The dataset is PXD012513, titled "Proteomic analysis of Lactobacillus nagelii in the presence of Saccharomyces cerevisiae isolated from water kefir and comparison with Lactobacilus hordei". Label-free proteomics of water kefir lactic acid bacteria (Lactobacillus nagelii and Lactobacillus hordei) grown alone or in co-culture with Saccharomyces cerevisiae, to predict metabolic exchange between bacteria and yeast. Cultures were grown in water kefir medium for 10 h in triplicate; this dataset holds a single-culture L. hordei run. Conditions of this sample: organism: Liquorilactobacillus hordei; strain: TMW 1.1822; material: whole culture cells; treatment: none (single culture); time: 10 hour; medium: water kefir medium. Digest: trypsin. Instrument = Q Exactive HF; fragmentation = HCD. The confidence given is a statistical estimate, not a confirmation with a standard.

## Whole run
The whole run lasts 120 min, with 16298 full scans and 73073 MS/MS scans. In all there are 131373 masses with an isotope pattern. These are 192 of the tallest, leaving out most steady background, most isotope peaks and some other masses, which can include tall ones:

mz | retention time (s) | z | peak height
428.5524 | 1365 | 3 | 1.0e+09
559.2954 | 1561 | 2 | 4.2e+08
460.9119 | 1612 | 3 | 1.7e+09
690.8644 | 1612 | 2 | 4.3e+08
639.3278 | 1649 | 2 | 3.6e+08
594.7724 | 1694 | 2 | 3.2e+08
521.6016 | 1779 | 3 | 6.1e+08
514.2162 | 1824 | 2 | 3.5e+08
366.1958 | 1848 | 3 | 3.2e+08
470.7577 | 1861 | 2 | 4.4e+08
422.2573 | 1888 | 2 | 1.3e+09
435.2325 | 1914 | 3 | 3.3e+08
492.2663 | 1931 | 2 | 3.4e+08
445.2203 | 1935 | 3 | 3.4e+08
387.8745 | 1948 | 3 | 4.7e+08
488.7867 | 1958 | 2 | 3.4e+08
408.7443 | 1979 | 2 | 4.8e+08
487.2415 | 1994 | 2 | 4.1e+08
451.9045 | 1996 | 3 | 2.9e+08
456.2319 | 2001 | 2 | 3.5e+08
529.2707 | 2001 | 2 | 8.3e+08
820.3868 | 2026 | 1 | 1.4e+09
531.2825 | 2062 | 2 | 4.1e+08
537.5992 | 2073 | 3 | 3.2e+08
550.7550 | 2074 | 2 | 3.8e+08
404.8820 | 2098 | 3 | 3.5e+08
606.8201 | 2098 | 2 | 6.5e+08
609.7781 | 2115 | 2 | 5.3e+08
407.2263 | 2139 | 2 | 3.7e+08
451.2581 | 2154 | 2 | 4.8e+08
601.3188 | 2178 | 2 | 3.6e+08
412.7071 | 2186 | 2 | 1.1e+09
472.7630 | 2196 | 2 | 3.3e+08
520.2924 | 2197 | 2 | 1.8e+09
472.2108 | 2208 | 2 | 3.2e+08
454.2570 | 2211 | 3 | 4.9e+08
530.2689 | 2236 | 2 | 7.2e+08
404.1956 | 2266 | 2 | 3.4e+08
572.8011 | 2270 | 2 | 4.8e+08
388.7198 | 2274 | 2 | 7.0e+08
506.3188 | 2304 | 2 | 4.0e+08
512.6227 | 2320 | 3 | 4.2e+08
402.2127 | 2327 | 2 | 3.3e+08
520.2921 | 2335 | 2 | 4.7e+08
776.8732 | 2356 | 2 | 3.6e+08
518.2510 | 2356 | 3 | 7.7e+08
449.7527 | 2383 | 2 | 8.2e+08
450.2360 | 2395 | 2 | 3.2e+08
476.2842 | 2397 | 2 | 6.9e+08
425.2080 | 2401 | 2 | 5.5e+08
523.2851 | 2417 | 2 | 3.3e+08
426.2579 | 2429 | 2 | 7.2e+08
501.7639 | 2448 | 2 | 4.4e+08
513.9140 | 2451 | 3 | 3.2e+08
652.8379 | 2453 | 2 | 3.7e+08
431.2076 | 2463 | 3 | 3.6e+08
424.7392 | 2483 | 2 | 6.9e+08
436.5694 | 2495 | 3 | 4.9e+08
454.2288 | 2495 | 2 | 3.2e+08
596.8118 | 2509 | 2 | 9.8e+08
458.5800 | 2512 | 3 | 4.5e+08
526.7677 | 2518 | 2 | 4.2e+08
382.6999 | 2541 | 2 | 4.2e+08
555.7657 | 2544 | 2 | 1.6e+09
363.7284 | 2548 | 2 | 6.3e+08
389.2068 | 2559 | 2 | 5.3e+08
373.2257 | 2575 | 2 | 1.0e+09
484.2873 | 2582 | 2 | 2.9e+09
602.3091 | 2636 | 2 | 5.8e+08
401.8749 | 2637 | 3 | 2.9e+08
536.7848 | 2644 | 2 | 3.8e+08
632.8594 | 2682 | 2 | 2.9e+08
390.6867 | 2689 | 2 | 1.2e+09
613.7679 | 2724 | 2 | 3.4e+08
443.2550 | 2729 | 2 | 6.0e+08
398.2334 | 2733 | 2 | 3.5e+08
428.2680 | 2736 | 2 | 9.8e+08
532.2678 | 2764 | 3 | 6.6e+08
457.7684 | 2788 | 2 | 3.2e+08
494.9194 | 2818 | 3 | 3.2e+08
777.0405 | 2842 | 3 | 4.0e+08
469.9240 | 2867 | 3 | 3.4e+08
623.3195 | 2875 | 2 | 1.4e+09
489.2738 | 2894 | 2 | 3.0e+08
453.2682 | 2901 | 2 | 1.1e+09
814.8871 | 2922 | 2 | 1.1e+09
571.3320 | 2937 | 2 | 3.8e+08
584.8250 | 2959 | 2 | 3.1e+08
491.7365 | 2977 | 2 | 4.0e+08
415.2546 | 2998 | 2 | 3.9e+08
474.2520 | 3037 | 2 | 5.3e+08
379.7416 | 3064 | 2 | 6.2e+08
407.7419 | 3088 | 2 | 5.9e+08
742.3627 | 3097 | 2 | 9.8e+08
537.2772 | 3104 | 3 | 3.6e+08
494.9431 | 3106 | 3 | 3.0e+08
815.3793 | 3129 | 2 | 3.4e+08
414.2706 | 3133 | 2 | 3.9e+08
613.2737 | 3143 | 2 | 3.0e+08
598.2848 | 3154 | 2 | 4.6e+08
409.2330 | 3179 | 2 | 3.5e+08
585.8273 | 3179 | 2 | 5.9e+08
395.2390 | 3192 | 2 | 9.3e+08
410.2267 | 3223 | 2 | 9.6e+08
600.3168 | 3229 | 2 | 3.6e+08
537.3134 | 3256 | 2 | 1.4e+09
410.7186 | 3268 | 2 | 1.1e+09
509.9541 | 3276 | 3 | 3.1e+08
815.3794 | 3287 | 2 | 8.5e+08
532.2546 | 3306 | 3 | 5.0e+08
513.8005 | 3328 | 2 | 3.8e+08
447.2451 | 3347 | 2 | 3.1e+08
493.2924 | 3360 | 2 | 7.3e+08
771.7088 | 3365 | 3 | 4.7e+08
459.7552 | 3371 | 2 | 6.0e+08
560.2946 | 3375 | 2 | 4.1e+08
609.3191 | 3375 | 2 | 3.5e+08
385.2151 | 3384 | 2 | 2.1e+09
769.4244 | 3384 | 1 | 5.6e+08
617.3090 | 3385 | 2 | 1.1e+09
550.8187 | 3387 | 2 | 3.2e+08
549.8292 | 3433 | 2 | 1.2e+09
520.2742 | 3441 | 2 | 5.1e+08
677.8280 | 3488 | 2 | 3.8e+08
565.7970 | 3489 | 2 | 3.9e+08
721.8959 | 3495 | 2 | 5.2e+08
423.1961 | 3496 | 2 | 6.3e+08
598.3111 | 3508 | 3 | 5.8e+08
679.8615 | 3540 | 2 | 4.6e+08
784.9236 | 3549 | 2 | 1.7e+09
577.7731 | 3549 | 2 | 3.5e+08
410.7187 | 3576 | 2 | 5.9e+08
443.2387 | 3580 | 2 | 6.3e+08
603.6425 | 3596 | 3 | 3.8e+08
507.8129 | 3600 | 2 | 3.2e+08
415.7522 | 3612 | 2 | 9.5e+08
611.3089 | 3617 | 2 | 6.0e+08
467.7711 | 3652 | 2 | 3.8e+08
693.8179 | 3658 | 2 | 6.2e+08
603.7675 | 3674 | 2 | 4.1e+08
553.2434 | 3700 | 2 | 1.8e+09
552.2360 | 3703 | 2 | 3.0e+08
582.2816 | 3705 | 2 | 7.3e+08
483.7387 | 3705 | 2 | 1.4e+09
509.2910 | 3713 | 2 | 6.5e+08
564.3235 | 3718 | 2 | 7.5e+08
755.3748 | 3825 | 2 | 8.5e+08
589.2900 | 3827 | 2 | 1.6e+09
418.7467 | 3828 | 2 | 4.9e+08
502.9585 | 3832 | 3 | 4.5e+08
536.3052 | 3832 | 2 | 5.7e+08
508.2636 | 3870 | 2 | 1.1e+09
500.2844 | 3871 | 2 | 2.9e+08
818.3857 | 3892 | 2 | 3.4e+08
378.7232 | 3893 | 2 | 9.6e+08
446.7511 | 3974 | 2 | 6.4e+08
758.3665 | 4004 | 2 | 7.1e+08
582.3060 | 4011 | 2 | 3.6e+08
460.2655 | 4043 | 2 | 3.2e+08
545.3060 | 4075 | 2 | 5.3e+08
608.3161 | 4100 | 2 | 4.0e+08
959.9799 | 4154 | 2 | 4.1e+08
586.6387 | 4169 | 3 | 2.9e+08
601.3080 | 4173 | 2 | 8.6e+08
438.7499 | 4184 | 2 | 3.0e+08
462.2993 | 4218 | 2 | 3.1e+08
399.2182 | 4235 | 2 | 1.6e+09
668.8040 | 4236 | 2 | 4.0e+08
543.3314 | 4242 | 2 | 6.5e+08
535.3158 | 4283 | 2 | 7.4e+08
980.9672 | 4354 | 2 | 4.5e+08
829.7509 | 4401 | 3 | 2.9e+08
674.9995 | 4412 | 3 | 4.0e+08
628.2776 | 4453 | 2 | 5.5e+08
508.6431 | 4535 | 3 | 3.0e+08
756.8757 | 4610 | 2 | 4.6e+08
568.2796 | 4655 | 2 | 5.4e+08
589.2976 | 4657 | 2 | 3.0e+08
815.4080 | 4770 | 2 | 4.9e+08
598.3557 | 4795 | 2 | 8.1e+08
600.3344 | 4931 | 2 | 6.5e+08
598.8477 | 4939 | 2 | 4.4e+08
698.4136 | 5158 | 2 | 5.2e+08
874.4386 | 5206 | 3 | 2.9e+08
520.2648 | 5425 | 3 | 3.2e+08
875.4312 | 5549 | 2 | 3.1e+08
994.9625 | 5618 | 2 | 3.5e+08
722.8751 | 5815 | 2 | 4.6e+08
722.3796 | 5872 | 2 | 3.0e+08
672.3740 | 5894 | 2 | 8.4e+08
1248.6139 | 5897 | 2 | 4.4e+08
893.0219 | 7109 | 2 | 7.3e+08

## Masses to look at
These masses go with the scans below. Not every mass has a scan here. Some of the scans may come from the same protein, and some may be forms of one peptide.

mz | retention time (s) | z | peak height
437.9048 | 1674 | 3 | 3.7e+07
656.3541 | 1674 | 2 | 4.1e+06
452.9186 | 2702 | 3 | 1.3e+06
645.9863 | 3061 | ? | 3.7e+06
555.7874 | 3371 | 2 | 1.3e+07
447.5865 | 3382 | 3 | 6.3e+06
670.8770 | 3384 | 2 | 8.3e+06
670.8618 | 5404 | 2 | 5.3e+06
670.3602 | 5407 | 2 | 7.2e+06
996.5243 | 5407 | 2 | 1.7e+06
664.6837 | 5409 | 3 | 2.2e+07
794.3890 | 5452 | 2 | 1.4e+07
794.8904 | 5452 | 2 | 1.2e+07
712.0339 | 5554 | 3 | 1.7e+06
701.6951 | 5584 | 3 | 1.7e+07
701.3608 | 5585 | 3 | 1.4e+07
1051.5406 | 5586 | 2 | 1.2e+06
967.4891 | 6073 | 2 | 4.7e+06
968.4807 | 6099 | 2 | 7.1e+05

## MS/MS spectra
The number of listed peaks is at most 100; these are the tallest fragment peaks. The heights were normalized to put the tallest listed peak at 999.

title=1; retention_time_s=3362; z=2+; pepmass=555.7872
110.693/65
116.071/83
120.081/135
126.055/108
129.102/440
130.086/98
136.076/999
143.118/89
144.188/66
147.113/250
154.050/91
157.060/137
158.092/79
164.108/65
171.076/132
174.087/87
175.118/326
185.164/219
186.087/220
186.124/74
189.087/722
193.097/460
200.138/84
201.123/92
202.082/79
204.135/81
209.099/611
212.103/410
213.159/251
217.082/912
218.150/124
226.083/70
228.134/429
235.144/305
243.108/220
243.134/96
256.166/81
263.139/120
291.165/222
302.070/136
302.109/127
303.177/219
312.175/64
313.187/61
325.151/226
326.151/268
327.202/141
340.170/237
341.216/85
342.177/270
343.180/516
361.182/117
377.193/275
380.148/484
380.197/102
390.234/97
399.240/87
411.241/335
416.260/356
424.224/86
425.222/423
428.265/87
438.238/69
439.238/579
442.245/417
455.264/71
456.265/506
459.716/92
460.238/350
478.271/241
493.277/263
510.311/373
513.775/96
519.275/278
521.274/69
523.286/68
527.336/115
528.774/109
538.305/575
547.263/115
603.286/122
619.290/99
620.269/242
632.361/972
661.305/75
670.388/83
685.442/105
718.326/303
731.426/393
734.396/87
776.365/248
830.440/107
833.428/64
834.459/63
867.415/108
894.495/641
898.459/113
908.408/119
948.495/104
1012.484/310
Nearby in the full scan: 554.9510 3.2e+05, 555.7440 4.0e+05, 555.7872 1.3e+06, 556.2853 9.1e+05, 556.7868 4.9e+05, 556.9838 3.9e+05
ID: SEYVIEVSGK
ID confidence: 99%
Runners-up: none in contention
Protein: Aspartate--tRNA ligase (aspS, A0A3S6QUK1, Liquorilactobacillus hordei)
Fragment annotation: {"129.102": "y1-H2O", "130.086": "y1-NH3", "136.076": "imm(Y)", "147.113": "y1", "186.124": "y2-H2O", "189.087": "a2", "204.135": "y2", "217.082": "b2", "291.165": "y3", "380.148": "b3", "390.234": "y4", "439.238": "y8-NH3++", "519.275": "y5", "632.361": "y6", "731.426": "y7", "894.495": "y8"}

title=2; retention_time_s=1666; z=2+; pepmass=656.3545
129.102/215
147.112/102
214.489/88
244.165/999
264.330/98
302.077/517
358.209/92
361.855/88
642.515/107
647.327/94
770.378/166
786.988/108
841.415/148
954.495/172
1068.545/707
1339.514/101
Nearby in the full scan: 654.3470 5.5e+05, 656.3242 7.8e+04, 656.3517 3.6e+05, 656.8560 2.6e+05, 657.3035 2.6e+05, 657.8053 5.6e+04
ID: VVNRGEDAINPK
ID confidence: 90%
Runners-up: none in contention
Protein: Aspartate--tRNA ligase (aspS, A0A3S6QUK1, Liquorilactobacillus hordei)
Fragment annotation: {"129.102": "y1-H2O", "147.112": "y1", "244.165": "y2", "358.209": "y3", "770.378": "b7", "841.415": "b8", "954.495": "b9", "1068.545": "b10"}

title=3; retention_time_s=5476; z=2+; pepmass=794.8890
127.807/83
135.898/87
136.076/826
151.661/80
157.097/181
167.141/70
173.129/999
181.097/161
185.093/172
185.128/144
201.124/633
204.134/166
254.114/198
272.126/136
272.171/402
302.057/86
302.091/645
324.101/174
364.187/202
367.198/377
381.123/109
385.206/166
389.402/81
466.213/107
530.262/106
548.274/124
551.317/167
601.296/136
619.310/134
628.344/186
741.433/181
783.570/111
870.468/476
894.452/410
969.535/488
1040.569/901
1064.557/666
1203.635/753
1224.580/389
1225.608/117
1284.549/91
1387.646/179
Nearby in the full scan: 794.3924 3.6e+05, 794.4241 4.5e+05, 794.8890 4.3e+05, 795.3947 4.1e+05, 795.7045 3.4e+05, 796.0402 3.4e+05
ID: TVYC(cam)GLVDESFLGK selected as M+1
ID confidence: 90%
Runners-up: none in contention
Protein: Aspartate--tRNA ligase (aspS, A0A3S6QUK1, Liquorilactobacillus hordei)
Fragment annotation: {"136.076": "imm(Y)", "173.129": "a2", "201.124": "b2", "204.134": "y2", "364.187": "b3", "381.123": "int. YC(cam)G", "385.206": "int. GLVD", "551.317": "y5", "894.452": "y8", "1064.557": "y10", "1224.580": "y11", "1387.646": "y12"}

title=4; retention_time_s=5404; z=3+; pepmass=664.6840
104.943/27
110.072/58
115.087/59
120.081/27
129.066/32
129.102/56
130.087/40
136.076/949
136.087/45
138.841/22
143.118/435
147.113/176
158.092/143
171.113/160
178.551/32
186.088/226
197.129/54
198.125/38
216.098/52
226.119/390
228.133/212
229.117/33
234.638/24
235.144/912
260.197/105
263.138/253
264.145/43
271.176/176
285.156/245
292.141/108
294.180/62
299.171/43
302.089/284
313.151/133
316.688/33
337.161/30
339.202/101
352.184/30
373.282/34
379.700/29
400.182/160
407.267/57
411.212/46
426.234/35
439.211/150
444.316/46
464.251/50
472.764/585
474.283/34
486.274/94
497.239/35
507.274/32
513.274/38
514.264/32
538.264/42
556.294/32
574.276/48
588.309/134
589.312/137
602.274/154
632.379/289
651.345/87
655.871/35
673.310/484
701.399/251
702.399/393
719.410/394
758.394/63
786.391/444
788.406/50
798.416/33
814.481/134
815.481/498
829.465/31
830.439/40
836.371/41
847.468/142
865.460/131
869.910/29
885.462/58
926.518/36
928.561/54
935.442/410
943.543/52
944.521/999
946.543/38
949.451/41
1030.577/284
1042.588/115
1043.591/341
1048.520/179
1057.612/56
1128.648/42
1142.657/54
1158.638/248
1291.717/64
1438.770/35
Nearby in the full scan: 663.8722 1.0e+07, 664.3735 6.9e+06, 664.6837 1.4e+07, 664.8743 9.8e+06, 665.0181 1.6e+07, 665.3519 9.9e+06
ID: VYPGHFYALPQSPQLFK
ID confidence: 99%
Runners-up: none in contention
Protein: Aspartate--tRNA ligase (aspS, A0A3S6QUK1, Liquorilactobacillus hordei)
Fragment annotation: {"110.072": "imm(H)", "120.081": "imm(F)", "129.102": "y1-H2O", "130.087": "y1-NH3", "136.076": "imm(Y)", "147.113": "y1", "198.125": "int. PQ-CO", "216.098": "int. QS", "226.119": "int. PQ", "235.144": "a2", "263.138": "b2", "292.141": "int. PGH", "294.180": "y2", "313.151": "int. PQS", "316.688": "y5++", "339.202": "int. LPQ", "407.267": "y3", "426.234": "int. LPQS", "439.211": "int. PGHF", "464.251": "y8-NH3++", "472.764": "y8++", "486.274": "int. PQLF", "538.264": "int. PQSPQ", "602.274": "int. PGHFY", "632.379": "y5", "651.345": "int. PQSPQL", "673.310": "int. PGHFYA", "701.399": "y6-H2O", "719.410": "y6", "788.406": "y13++", "829.465": "y7-H2O", "830.439": "y7-NH3", "847.468": "y7", "865.460": "y15++", "926.518": "y8-H2O", "935.442": "b8", "944.521": "y8", "1048.520": "b9", "1057.612": "y9", "1128.648": "y10", "1291.717": "y11", "1438.770": "y12"}
Apparently also in the isolation window: GIGASQIEEALIK [z=2] - b2 171.113, b3 228.133, y2 260.197, b4 299.171, y3 373.282, y4 444.316, b6 514.264, y6 702.399, y8 943.543, y9 1030.577, y11 1158.638

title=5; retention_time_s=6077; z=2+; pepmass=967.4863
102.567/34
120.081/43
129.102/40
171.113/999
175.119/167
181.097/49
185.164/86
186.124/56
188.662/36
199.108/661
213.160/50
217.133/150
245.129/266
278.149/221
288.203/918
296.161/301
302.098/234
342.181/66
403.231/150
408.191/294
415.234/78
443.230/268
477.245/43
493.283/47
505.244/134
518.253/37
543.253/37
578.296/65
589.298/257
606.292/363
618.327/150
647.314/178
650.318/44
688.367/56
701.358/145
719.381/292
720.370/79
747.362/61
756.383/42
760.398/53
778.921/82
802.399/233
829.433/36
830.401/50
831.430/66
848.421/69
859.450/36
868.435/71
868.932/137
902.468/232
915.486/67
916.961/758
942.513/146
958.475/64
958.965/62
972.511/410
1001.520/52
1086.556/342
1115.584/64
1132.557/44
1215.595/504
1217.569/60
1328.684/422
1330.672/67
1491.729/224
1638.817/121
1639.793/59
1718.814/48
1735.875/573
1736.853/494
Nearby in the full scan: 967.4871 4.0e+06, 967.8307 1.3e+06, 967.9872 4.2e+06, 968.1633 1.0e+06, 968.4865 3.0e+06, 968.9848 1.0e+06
ID: TPPFYIENGINVADDLR
ID confidence: 99%
Runners-up: none in contention
Protein: Aspartate--tRNA ligase (aspS, A0A3S6QUK1, Liquorilactobacillus hordei)
Fragment annotation: {"120.081": "imm(F)", "171.113": "a2", "175.119": "y1", "181.097": "b2-H2O", "199.108": "b2", "217.133": "int. PF-CO", "245.129": "int. PF", "278.149": "b3-H2O", "288.203": "y2", "296.161": "b3", "302.098": "int. ADD", "342.181": "int. PPF", "403.231": "y3", "408.191": "int. PFY", "415.234": "a4", "443.230": "b4", "505.244": "int. PPFY", "518.253": "y4", "578.296": "a5", "589.298": "y5", "606.292": "b5", "618.327": "int. PPFYI", "650.318": "int. PFYIE", "688.367": "y6", "701.358": "b6-H2O", "719.381": "b6", "802.399": "y7", "830.401": "b7-H2O", "848.421": "b7", "868.435": "y15++", "868.932": "y15++ isotope", "915.486": "y8", "916.961": "y16++", "958.475": "prec-H2O++", "958.965": "prec-NH3++", "972.511": "y9", "1086.556": "y10", "1132.557": "b10", "1215.595": "y11", "1328.684": "y12", "1491.729": "y13", "1638.817": "y14", "1735.875": "y15"}

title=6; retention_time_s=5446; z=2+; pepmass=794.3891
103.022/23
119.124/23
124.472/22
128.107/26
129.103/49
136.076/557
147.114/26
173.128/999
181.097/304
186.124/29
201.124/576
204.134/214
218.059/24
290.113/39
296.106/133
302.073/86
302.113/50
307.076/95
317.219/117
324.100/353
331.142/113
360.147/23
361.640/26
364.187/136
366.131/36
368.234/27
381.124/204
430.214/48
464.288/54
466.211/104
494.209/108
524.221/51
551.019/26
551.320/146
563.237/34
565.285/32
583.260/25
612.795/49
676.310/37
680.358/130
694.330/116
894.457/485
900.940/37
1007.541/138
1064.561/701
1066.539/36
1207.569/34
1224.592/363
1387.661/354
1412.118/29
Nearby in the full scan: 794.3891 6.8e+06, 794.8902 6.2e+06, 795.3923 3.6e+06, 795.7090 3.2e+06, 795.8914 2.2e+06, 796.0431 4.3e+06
ID: TVYC(cam)GLVDESFLGK
ID confidence: 99%
Runners-up: none in contention
Protein: Aspartate--tRNA ligase (aspS, A0A3S6QUK1, Liquorilactobacillus hordei)
Fragment annotation: {"129.103": "y1-H2O", "136.076": "imm(Y)", "147.114": "y1", "173.128": "a2", "186.124": "y2-H2O", "201.124": "b2", "204.134": "y2", "218.059": "int. C(cam)G", "296.106": "int. YC(cam)-CO", "317.219": "y3", "324.100": "int. YC(cam)", "331.142": "int. C(cam)GL", "364.187": "b3", "381.124": "int. YC(cam)G", "430.214": "int. C(cam)GLV", "464.288": "y4", "494.209": "int. YC(cam)GL", "524.221": "b4", "551.320": "y5", "563.237": "b5-H2O", "612.795": "y11++", "676.310": "b6-H2O", "680.358": "y6", "694.330": "b6", "894.457": "y8", "1007.541": "y9", "1064.561": "y10", "1207.569": "y11-NH3", "1224.592": "y11", "1387.661": "y12"}

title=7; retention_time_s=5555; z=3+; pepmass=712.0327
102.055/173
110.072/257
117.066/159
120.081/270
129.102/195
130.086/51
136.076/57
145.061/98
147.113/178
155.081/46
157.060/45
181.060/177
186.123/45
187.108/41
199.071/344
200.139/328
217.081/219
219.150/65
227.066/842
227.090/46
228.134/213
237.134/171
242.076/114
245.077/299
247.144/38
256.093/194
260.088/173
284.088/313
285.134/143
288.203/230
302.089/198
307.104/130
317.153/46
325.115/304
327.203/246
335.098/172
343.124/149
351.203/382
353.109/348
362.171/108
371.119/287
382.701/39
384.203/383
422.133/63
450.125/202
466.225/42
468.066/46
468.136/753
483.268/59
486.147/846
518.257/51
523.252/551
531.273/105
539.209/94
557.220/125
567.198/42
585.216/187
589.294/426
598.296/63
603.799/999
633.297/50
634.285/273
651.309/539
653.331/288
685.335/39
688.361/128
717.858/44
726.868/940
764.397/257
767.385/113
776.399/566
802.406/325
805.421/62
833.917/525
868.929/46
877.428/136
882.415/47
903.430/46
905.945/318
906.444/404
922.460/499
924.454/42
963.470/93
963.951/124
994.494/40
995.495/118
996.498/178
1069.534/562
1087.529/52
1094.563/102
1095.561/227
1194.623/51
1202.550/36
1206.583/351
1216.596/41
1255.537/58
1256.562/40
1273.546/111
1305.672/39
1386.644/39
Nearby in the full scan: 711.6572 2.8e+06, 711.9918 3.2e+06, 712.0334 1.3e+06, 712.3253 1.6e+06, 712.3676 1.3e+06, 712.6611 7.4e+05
Compared with scan 5, the neutral mass is about 200.12 Da heavier. Shared peaks include that scan's y2, y4, y5, y6 and y7.
ID: AKTPPFYIEN(deam)GINVADDLR
ID confidence: 85%
Runners-up: other (prob. 15%)
Protein: Aspartate--tRNA ligase (aspS, A0A3S6QUK1, Liquorilactobacillus hordei)
Fragment annotation: {"102.055": "imm(E)", "120.081": "imm(F)", "136.076": "imm(Y)", "200.139": "b2", "288.203": "y2", "518.257": "y4", "589.294": "y5", "688.361": "y6", "764.397": "b14-H2O++", "802.406": "y7", "805.421": "b7", "868.929": "y15++", "1069.534": "y10-H2O", "1087.529": "y10"}

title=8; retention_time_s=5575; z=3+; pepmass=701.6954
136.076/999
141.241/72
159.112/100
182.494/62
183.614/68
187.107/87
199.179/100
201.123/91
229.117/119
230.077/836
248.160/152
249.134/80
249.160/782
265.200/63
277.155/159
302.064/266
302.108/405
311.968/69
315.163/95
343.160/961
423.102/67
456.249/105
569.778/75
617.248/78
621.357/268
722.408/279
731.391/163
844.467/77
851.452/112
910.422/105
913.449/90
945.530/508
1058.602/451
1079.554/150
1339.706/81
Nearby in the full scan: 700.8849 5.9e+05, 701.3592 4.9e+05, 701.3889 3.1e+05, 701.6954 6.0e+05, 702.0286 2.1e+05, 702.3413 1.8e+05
ID: YLDENKFIDIETPYLTK selected as M+1
ID confidence: 99%
Runners-up: none in contention
Protein: Aspartate--tRNA ligase (aspS, A0A3S6QUK1, Liquorilactobacillus hordei)
Fragment annotation: {"136.076": "imm(Y)", "201.123": "int. LD-CO", "229.117": "int. LD", "248.160": "y2", "249.160": "a2", "277.155": "b2", "569.778": "b9++", "617.248": "b5-H2O", "621.357": "y5", "722.408": "y6", "851.452": "y7", "910.422": "b7", "913.449": "y15++", "1079.554": "y9", "1339.706": "y11"}

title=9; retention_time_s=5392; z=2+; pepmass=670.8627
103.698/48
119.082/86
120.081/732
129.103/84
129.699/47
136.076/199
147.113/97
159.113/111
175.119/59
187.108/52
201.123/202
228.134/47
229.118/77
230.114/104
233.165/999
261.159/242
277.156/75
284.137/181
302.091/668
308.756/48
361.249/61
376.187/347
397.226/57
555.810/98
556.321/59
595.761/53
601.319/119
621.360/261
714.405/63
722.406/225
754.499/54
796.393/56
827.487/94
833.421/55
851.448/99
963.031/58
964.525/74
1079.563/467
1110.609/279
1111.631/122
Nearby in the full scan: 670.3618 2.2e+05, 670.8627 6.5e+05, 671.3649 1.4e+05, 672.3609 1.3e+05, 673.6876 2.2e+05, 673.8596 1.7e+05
ID: FIDIETPYLTK selected as M+1
ID confidence: 99%
Runners-up: none in contention
Protein: Aspartate--tRNA ligase (aspS, A0A3S6QUK1, Liquorilactobacillus hordei)
Fragment annotation: {"120.081": "imm(F)", "129.103": "y1-H2O", "136.076": "imm(Y)", "147.113": "y1", "201.123": "int. ID-CO", "229.118": "int. ID", "233.165": "a2", "261.159": "b2", "277.156": "int. YL", "361.249": "y3", "376.187": "b3", "621.360": "y5", "722.406": "y6", "851.448": "y7", "964.525": "y8", "1079.563": "y9"}

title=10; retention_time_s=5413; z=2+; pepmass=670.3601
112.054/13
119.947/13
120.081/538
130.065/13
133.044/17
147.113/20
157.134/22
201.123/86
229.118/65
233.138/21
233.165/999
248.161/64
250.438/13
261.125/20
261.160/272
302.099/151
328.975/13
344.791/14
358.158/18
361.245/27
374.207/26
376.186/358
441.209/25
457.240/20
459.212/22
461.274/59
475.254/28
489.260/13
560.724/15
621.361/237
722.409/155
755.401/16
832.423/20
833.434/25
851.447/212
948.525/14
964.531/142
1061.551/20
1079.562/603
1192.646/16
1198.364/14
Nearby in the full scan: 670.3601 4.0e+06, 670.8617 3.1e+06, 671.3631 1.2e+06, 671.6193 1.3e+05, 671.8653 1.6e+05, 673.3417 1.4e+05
ID: FIDIETPYLTK
ID confidence: 99%
Runners-up: none in contention
Protein: Aspartate--tRNA ligase (aspS, A0A3S6QUK1, Liquorilactobacillus hordei)
Fragment annotation: {"120.081": "imm(F)", "147.113": "y1", "201.123": "int. ID-CO", "229.118": "int. ID", "233.165": "a2", "248.161": "y2", "261.125": "int. PY", "261.160": "b2", "361.245": "y3", "374.207": "int. PYL", "376.186": "b3", "459.212": "int. DIET", "475.254": "int. TPYL", "621.361": "y5", "722.409": "y6", "833.434": "y7-H2O", "851.447": "y7", "964.531": "y8", "1061.551": "y9-H2O", "1079.562": "y9", "1192.646": "y10"}

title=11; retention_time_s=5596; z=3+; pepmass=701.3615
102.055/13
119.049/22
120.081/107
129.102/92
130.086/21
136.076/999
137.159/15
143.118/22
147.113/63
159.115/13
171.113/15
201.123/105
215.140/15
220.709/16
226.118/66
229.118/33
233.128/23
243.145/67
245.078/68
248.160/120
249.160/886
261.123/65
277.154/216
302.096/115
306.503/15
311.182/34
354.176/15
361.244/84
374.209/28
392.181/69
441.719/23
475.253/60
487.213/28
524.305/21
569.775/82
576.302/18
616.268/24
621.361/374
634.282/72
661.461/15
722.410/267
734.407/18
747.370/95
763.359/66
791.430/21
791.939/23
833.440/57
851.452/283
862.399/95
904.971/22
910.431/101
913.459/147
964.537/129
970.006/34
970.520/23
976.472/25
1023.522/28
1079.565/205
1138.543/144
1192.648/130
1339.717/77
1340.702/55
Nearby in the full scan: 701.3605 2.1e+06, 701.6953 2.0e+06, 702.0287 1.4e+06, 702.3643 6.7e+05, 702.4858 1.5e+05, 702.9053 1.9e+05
Relative to scan 10, the neutral mass is about 762.36 Da heavier. Recurring here: that scan's y2, y3, y5, y6, y7, y8, y9 and y10. Moved by the same mass: scan 10's b2 to 1023.522 (b8 here), b3 to 1138.543 (b9 here).
ID: YLDENKFIDIETPYLTK
ID confidence: 99%
Runners-up: none in contention
Protein: Aspartate--tRNA ligase (aspS, A0A3S6QUK1, Liquorilactobacillus hordei)
Fragment annotation: {"102.055": "imm(E)", "120.081": "imm(F)", "129.102": "y1-H2O", "130.086": "y1-NH3", "136.076": "imm(Y)", "147.113": "y1", "201.123": "int. LD-CO", "215.140": "int. LT", "229.118": "int. LD", "233.128": "int. PY-CO", "243.145": "int. NK", "245.078": "int. DE", "248.160": "y2", "249.160": "a2", "261.123": "int. PY", "277.154": "b2", "311.182": "y5++", "361.244": "y3", "374.209": "int. PYL", "392.181": "b3", "475.253": "int. TPYL", "487.213": "int. DENK", "524.305": "y4", "569.775": "b9++", "621.361": "y5", "722.410": "y6", "734.407": "y12++", "763.359": "b6", "791.430": "y13++", "833.440": "y7-H2O", "851.452": "y7", "910.431": "b7", "913.459": "y15++", "964.537": "y8", "970.006": "y16++", "1023.522": "b8", "1079.565": "y9", "1138.543": "b9", "1192.648": "y10", "1339.717": "y11"}

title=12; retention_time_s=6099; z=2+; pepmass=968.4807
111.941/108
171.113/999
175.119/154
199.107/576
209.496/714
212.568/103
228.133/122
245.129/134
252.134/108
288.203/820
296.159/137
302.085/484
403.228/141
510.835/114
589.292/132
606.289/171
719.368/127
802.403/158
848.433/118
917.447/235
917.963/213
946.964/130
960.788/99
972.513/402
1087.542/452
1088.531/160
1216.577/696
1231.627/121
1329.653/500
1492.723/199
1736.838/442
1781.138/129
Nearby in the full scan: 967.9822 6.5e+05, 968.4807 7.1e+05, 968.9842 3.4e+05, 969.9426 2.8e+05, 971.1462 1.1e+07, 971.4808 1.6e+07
ID: TPPFYIEN(deam)GINVADDLR selected as M+1
ID confidence: 90%
Runners-up: none in contention
Protein: Aspartate--tRNA ligase (aspS, A0A3S6QUK1, Liquorilactobacillus hordei)
Fragment annotation: {"171.113": "a2", "175.119": "y1", "199.107": "b2", "228.133": "int. IN", "245.129": "int. PF", "288.203": "y2", "296.159": "b3", "403.228": "y3", "589.292": "y5", "606.289": "b5", "719.368": "b6", "802.403": "y7", "917.447": "y16++", "972.513": "y9", "1087.542": "y10", "1216.577": "y11", "1329.653": "y12", "1492.723": "y13", "1736.838": "y15"}

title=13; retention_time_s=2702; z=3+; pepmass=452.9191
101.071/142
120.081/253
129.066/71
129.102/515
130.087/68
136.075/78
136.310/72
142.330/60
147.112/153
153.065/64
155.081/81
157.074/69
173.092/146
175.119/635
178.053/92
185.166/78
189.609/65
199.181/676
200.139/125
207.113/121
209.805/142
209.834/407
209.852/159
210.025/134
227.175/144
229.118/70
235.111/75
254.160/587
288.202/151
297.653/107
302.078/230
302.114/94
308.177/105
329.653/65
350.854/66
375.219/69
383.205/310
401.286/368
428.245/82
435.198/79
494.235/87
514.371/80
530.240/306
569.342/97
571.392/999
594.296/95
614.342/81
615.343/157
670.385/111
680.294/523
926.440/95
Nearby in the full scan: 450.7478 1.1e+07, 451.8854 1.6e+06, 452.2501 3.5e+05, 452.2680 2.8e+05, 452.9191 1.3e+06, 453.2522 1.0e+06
ID: RPEM(ox)QQGLILR
ID confidence: 99%
Runners-up: none in contention
Protein: Aspartate--tRNA ligase (aspS, A0A3S6QUK1, Liquorilactobacillus hordei)
Fragment annotation: {"101.071": "imm(Q)", "175.119": "y1", "254.160": "b2", "288.202": "y2", "329.653": "b5++", "383.205": "b3", "401.286": "y3", "514.371": "y4", "530.240": "b4", "571.392": "y5", "594.296": "b5-CH4SO"}

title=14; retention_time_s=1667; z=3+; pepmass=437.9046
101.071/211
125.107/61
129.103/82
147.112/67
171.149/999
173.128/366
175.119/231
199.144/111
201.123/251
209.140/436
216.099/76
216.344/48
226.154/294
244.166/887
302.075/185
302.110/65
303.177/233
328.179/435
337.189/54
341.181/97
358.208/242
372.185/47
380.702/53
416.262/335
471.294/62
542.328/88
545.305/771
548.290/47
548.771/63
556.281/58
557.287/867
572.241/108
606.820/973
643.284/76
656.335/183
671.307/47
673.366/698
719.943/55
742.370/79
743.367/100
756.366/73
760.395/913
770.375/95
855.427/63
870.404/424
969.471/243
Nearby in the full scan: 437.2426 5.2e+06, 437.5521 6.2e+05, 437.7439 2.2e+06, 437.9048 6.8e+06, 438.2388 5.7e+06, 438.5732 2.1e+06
Same neutral mass as scan 2, in a different charge state and at about the same time. The peaks in common include scan 2's b7, y1, y2 and y3.
ID: VVNRGEDAINPK
ID confidence: 99%
Runners-up: none in contention
Protein: Aspartate--tRNA ligase (aspS, A0A3S6QUK1, Liquorilactobacillus hordei)
Fragment annotation: {"129.103": "y1-H2O", "147.112": "y1", "171.149": "a2", "199.144": "b2", "226.154": "y2-H2O", "244.166": "y2", "328.179": "b6++", "341.181": "y3-NH3", "358.208": "y3", "471.294": "y4", "542.328": "y5", "548.771": "y10-NH3++", "557.287": "y10++", "606.820": "y11++", "770.375": "b7"}

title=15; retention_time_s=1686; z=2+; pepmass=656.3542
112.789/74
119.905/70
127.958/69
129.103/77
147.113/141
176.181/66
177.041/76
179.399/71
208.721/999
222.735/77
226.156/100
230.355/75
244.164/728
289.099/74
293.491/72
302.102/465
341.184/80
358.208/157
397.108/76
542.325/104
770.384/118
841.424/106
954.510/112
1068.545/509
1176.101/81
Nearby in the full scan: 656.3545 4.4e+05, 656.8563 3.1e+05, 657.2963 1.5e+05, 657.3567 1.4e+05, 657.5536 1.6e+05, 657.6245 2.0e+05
Same precursor as scan 2 and at about the same time. Recurring here: scan 2's b7, b8, b9, b10, y1, y2 and y3.
ID: VVNRGEDAINPK
ID confidence: 90%
Runners-up: none in contention
Protein: Aspartate--tRNA ligase (aspS, A0A3S6QUK1, Liquorilactobacillus hordei)
Fragment annotation: {"129.103": "y1-H2O", "147.113": "y1", "226.156": "y2-H2O", "244.164": "y2", "341.184": "y3-NH3", "358.208": "y3", "542.325": "y5", "770.384": "b7", "841.424": "b8", "954.510": "b9", "1068.545": "b10"}

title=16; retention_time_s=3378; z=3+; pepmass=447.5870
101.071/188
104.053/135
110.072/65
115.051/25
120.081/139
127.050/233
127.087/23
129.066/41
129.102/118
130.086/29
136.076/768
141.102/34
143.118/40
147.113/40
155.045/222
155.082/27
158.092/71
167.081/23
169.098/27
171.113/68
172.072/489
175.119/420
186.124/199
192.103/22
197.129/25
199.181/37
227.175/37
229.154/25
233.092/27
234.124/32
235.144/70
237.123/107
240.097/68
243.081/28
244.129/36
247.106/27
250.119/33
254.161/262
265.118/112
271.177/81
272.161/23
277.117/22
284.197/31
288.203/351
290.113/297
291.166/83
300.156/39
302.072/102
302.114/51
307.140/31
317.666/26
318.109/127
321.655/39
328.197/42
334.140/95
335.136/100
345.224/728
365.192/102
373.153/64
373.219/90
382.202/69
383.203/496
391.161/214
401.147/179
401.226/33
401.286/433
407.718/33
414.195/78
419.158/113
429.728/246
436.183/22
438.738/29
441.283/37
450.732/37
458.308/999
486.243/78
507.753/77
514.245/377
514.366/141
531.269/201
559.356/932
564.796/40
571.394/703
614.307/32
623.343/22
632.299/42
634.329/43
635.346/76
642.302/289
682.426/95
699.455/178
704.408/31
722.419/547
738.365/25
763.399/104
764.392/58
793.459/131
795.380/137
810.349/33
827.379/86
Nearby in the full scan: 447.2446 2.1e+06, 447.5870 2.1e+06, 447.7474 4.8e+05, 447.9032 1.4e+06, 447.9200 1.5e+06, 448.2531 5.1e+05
Relative to scan 13, the neutral mass is about 16.00 Da lighter. Shared peaks include that scan's b2, b3, y1, y2, y3, y4 and y5. Moved by the same mass, divided by the ion's charge: that scan's b4 to 514.245, b5++ to 321.655.
ID: RPEMQQGLILR
ID confidence: 99%
Runners-up: none in contention
Protein: Aspartate--tRNA ligase (aspS, A0A3S6QUK1, Liquorilactobacillus hordei)
Fragment annotation: {"101.071": "imm(Q)", "104.053": "imm(M)", "158.092": "y1-NH3", "175.119": "y1", "192.103": "b3++", "254.161": "b2", "271.177": "y2-NH3", "284.197": "int. GLI", "288.203": "y2", "321.655": "b5++", "365.192": "b3-H2O", "383.203": "b3", "401.286": "y3", "414.195": "b7++", "514.245": "b4", "514.366": "y4", "571.394": "y5", "614.307": "a5", "642.302": "b5", "682.426": "y6-NH3", "699.455": "y6", "810.349": "b7-NH3", "827.379": "b7"}
Apparently also in the isolation window: GNYTLGIR [z=2] - b2 172.072, b3 335.136, y3 345.224, b4 436.183, y4 458.308, y5 559.356, y6 722.419

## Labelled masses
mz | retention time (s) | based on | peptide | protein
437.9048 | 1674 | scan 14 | VVNRGEDAINPK | aspS
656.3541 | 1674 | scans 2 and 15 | VVNRGEDAINPK | aspS
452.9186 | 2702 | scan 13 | RPEM(ox)QQGLILR | aspS
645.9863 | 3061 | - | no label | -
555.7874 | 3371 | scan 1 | SEYVIEVSGK | aspS
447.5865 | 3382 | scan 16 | RPEMQQGLILR | aspS
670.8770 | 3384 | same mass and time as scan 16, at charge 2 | RPEMQQGLILR | aspS
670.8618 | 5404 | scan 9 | FIDIETPYLTK selected as M+1 | aspS
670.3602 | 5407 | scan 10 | FIDIETPYLTK | aspS
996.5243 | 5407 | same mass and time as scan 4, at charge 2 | VYPGHFYALPQSPQLFK | aspS
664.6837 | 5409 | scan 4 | VYPGHFYALPQSPQLFK | aspS
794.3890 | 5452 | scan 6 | TVYC(cam)GLVDESFLGK | aspS
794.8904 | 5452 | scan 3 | TVYC(cam)GLVDESFLGK selected as M+1 | aspS
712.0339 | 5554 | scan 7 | AKTPPFYIEN(deam)GINVADDLR | aspS
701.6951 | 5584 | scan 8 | YLDENKFIDIETPYLTK selected as M+1 | aspS
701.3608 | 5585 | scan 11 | YLDENKFIDIETPYLTK | aspS
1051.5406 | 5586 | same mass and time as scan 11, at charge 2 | YLDENKFIDIETPYLTK | aspS
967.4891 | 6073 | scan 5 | TPPFYIENGINVADDLR | aspS
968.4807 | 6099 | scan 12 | TPPFYIEN(deam)GINVADDLR selected as M+1 | aspS

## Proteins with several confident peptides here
- Scans 1, 2, 3, 4, 5, 6, 7, 8, 9, 10, 11, 12, 13, 14, 15 and 16: 9 peptides of Aspartate--tRNA ligase (aspS, A0A3S6QUK1, Liquorilactobacillus hordei). These scans cover residues 4-17, 67-88, 107-125, 135-145, 155-171 and 186-202 of its 586 residues.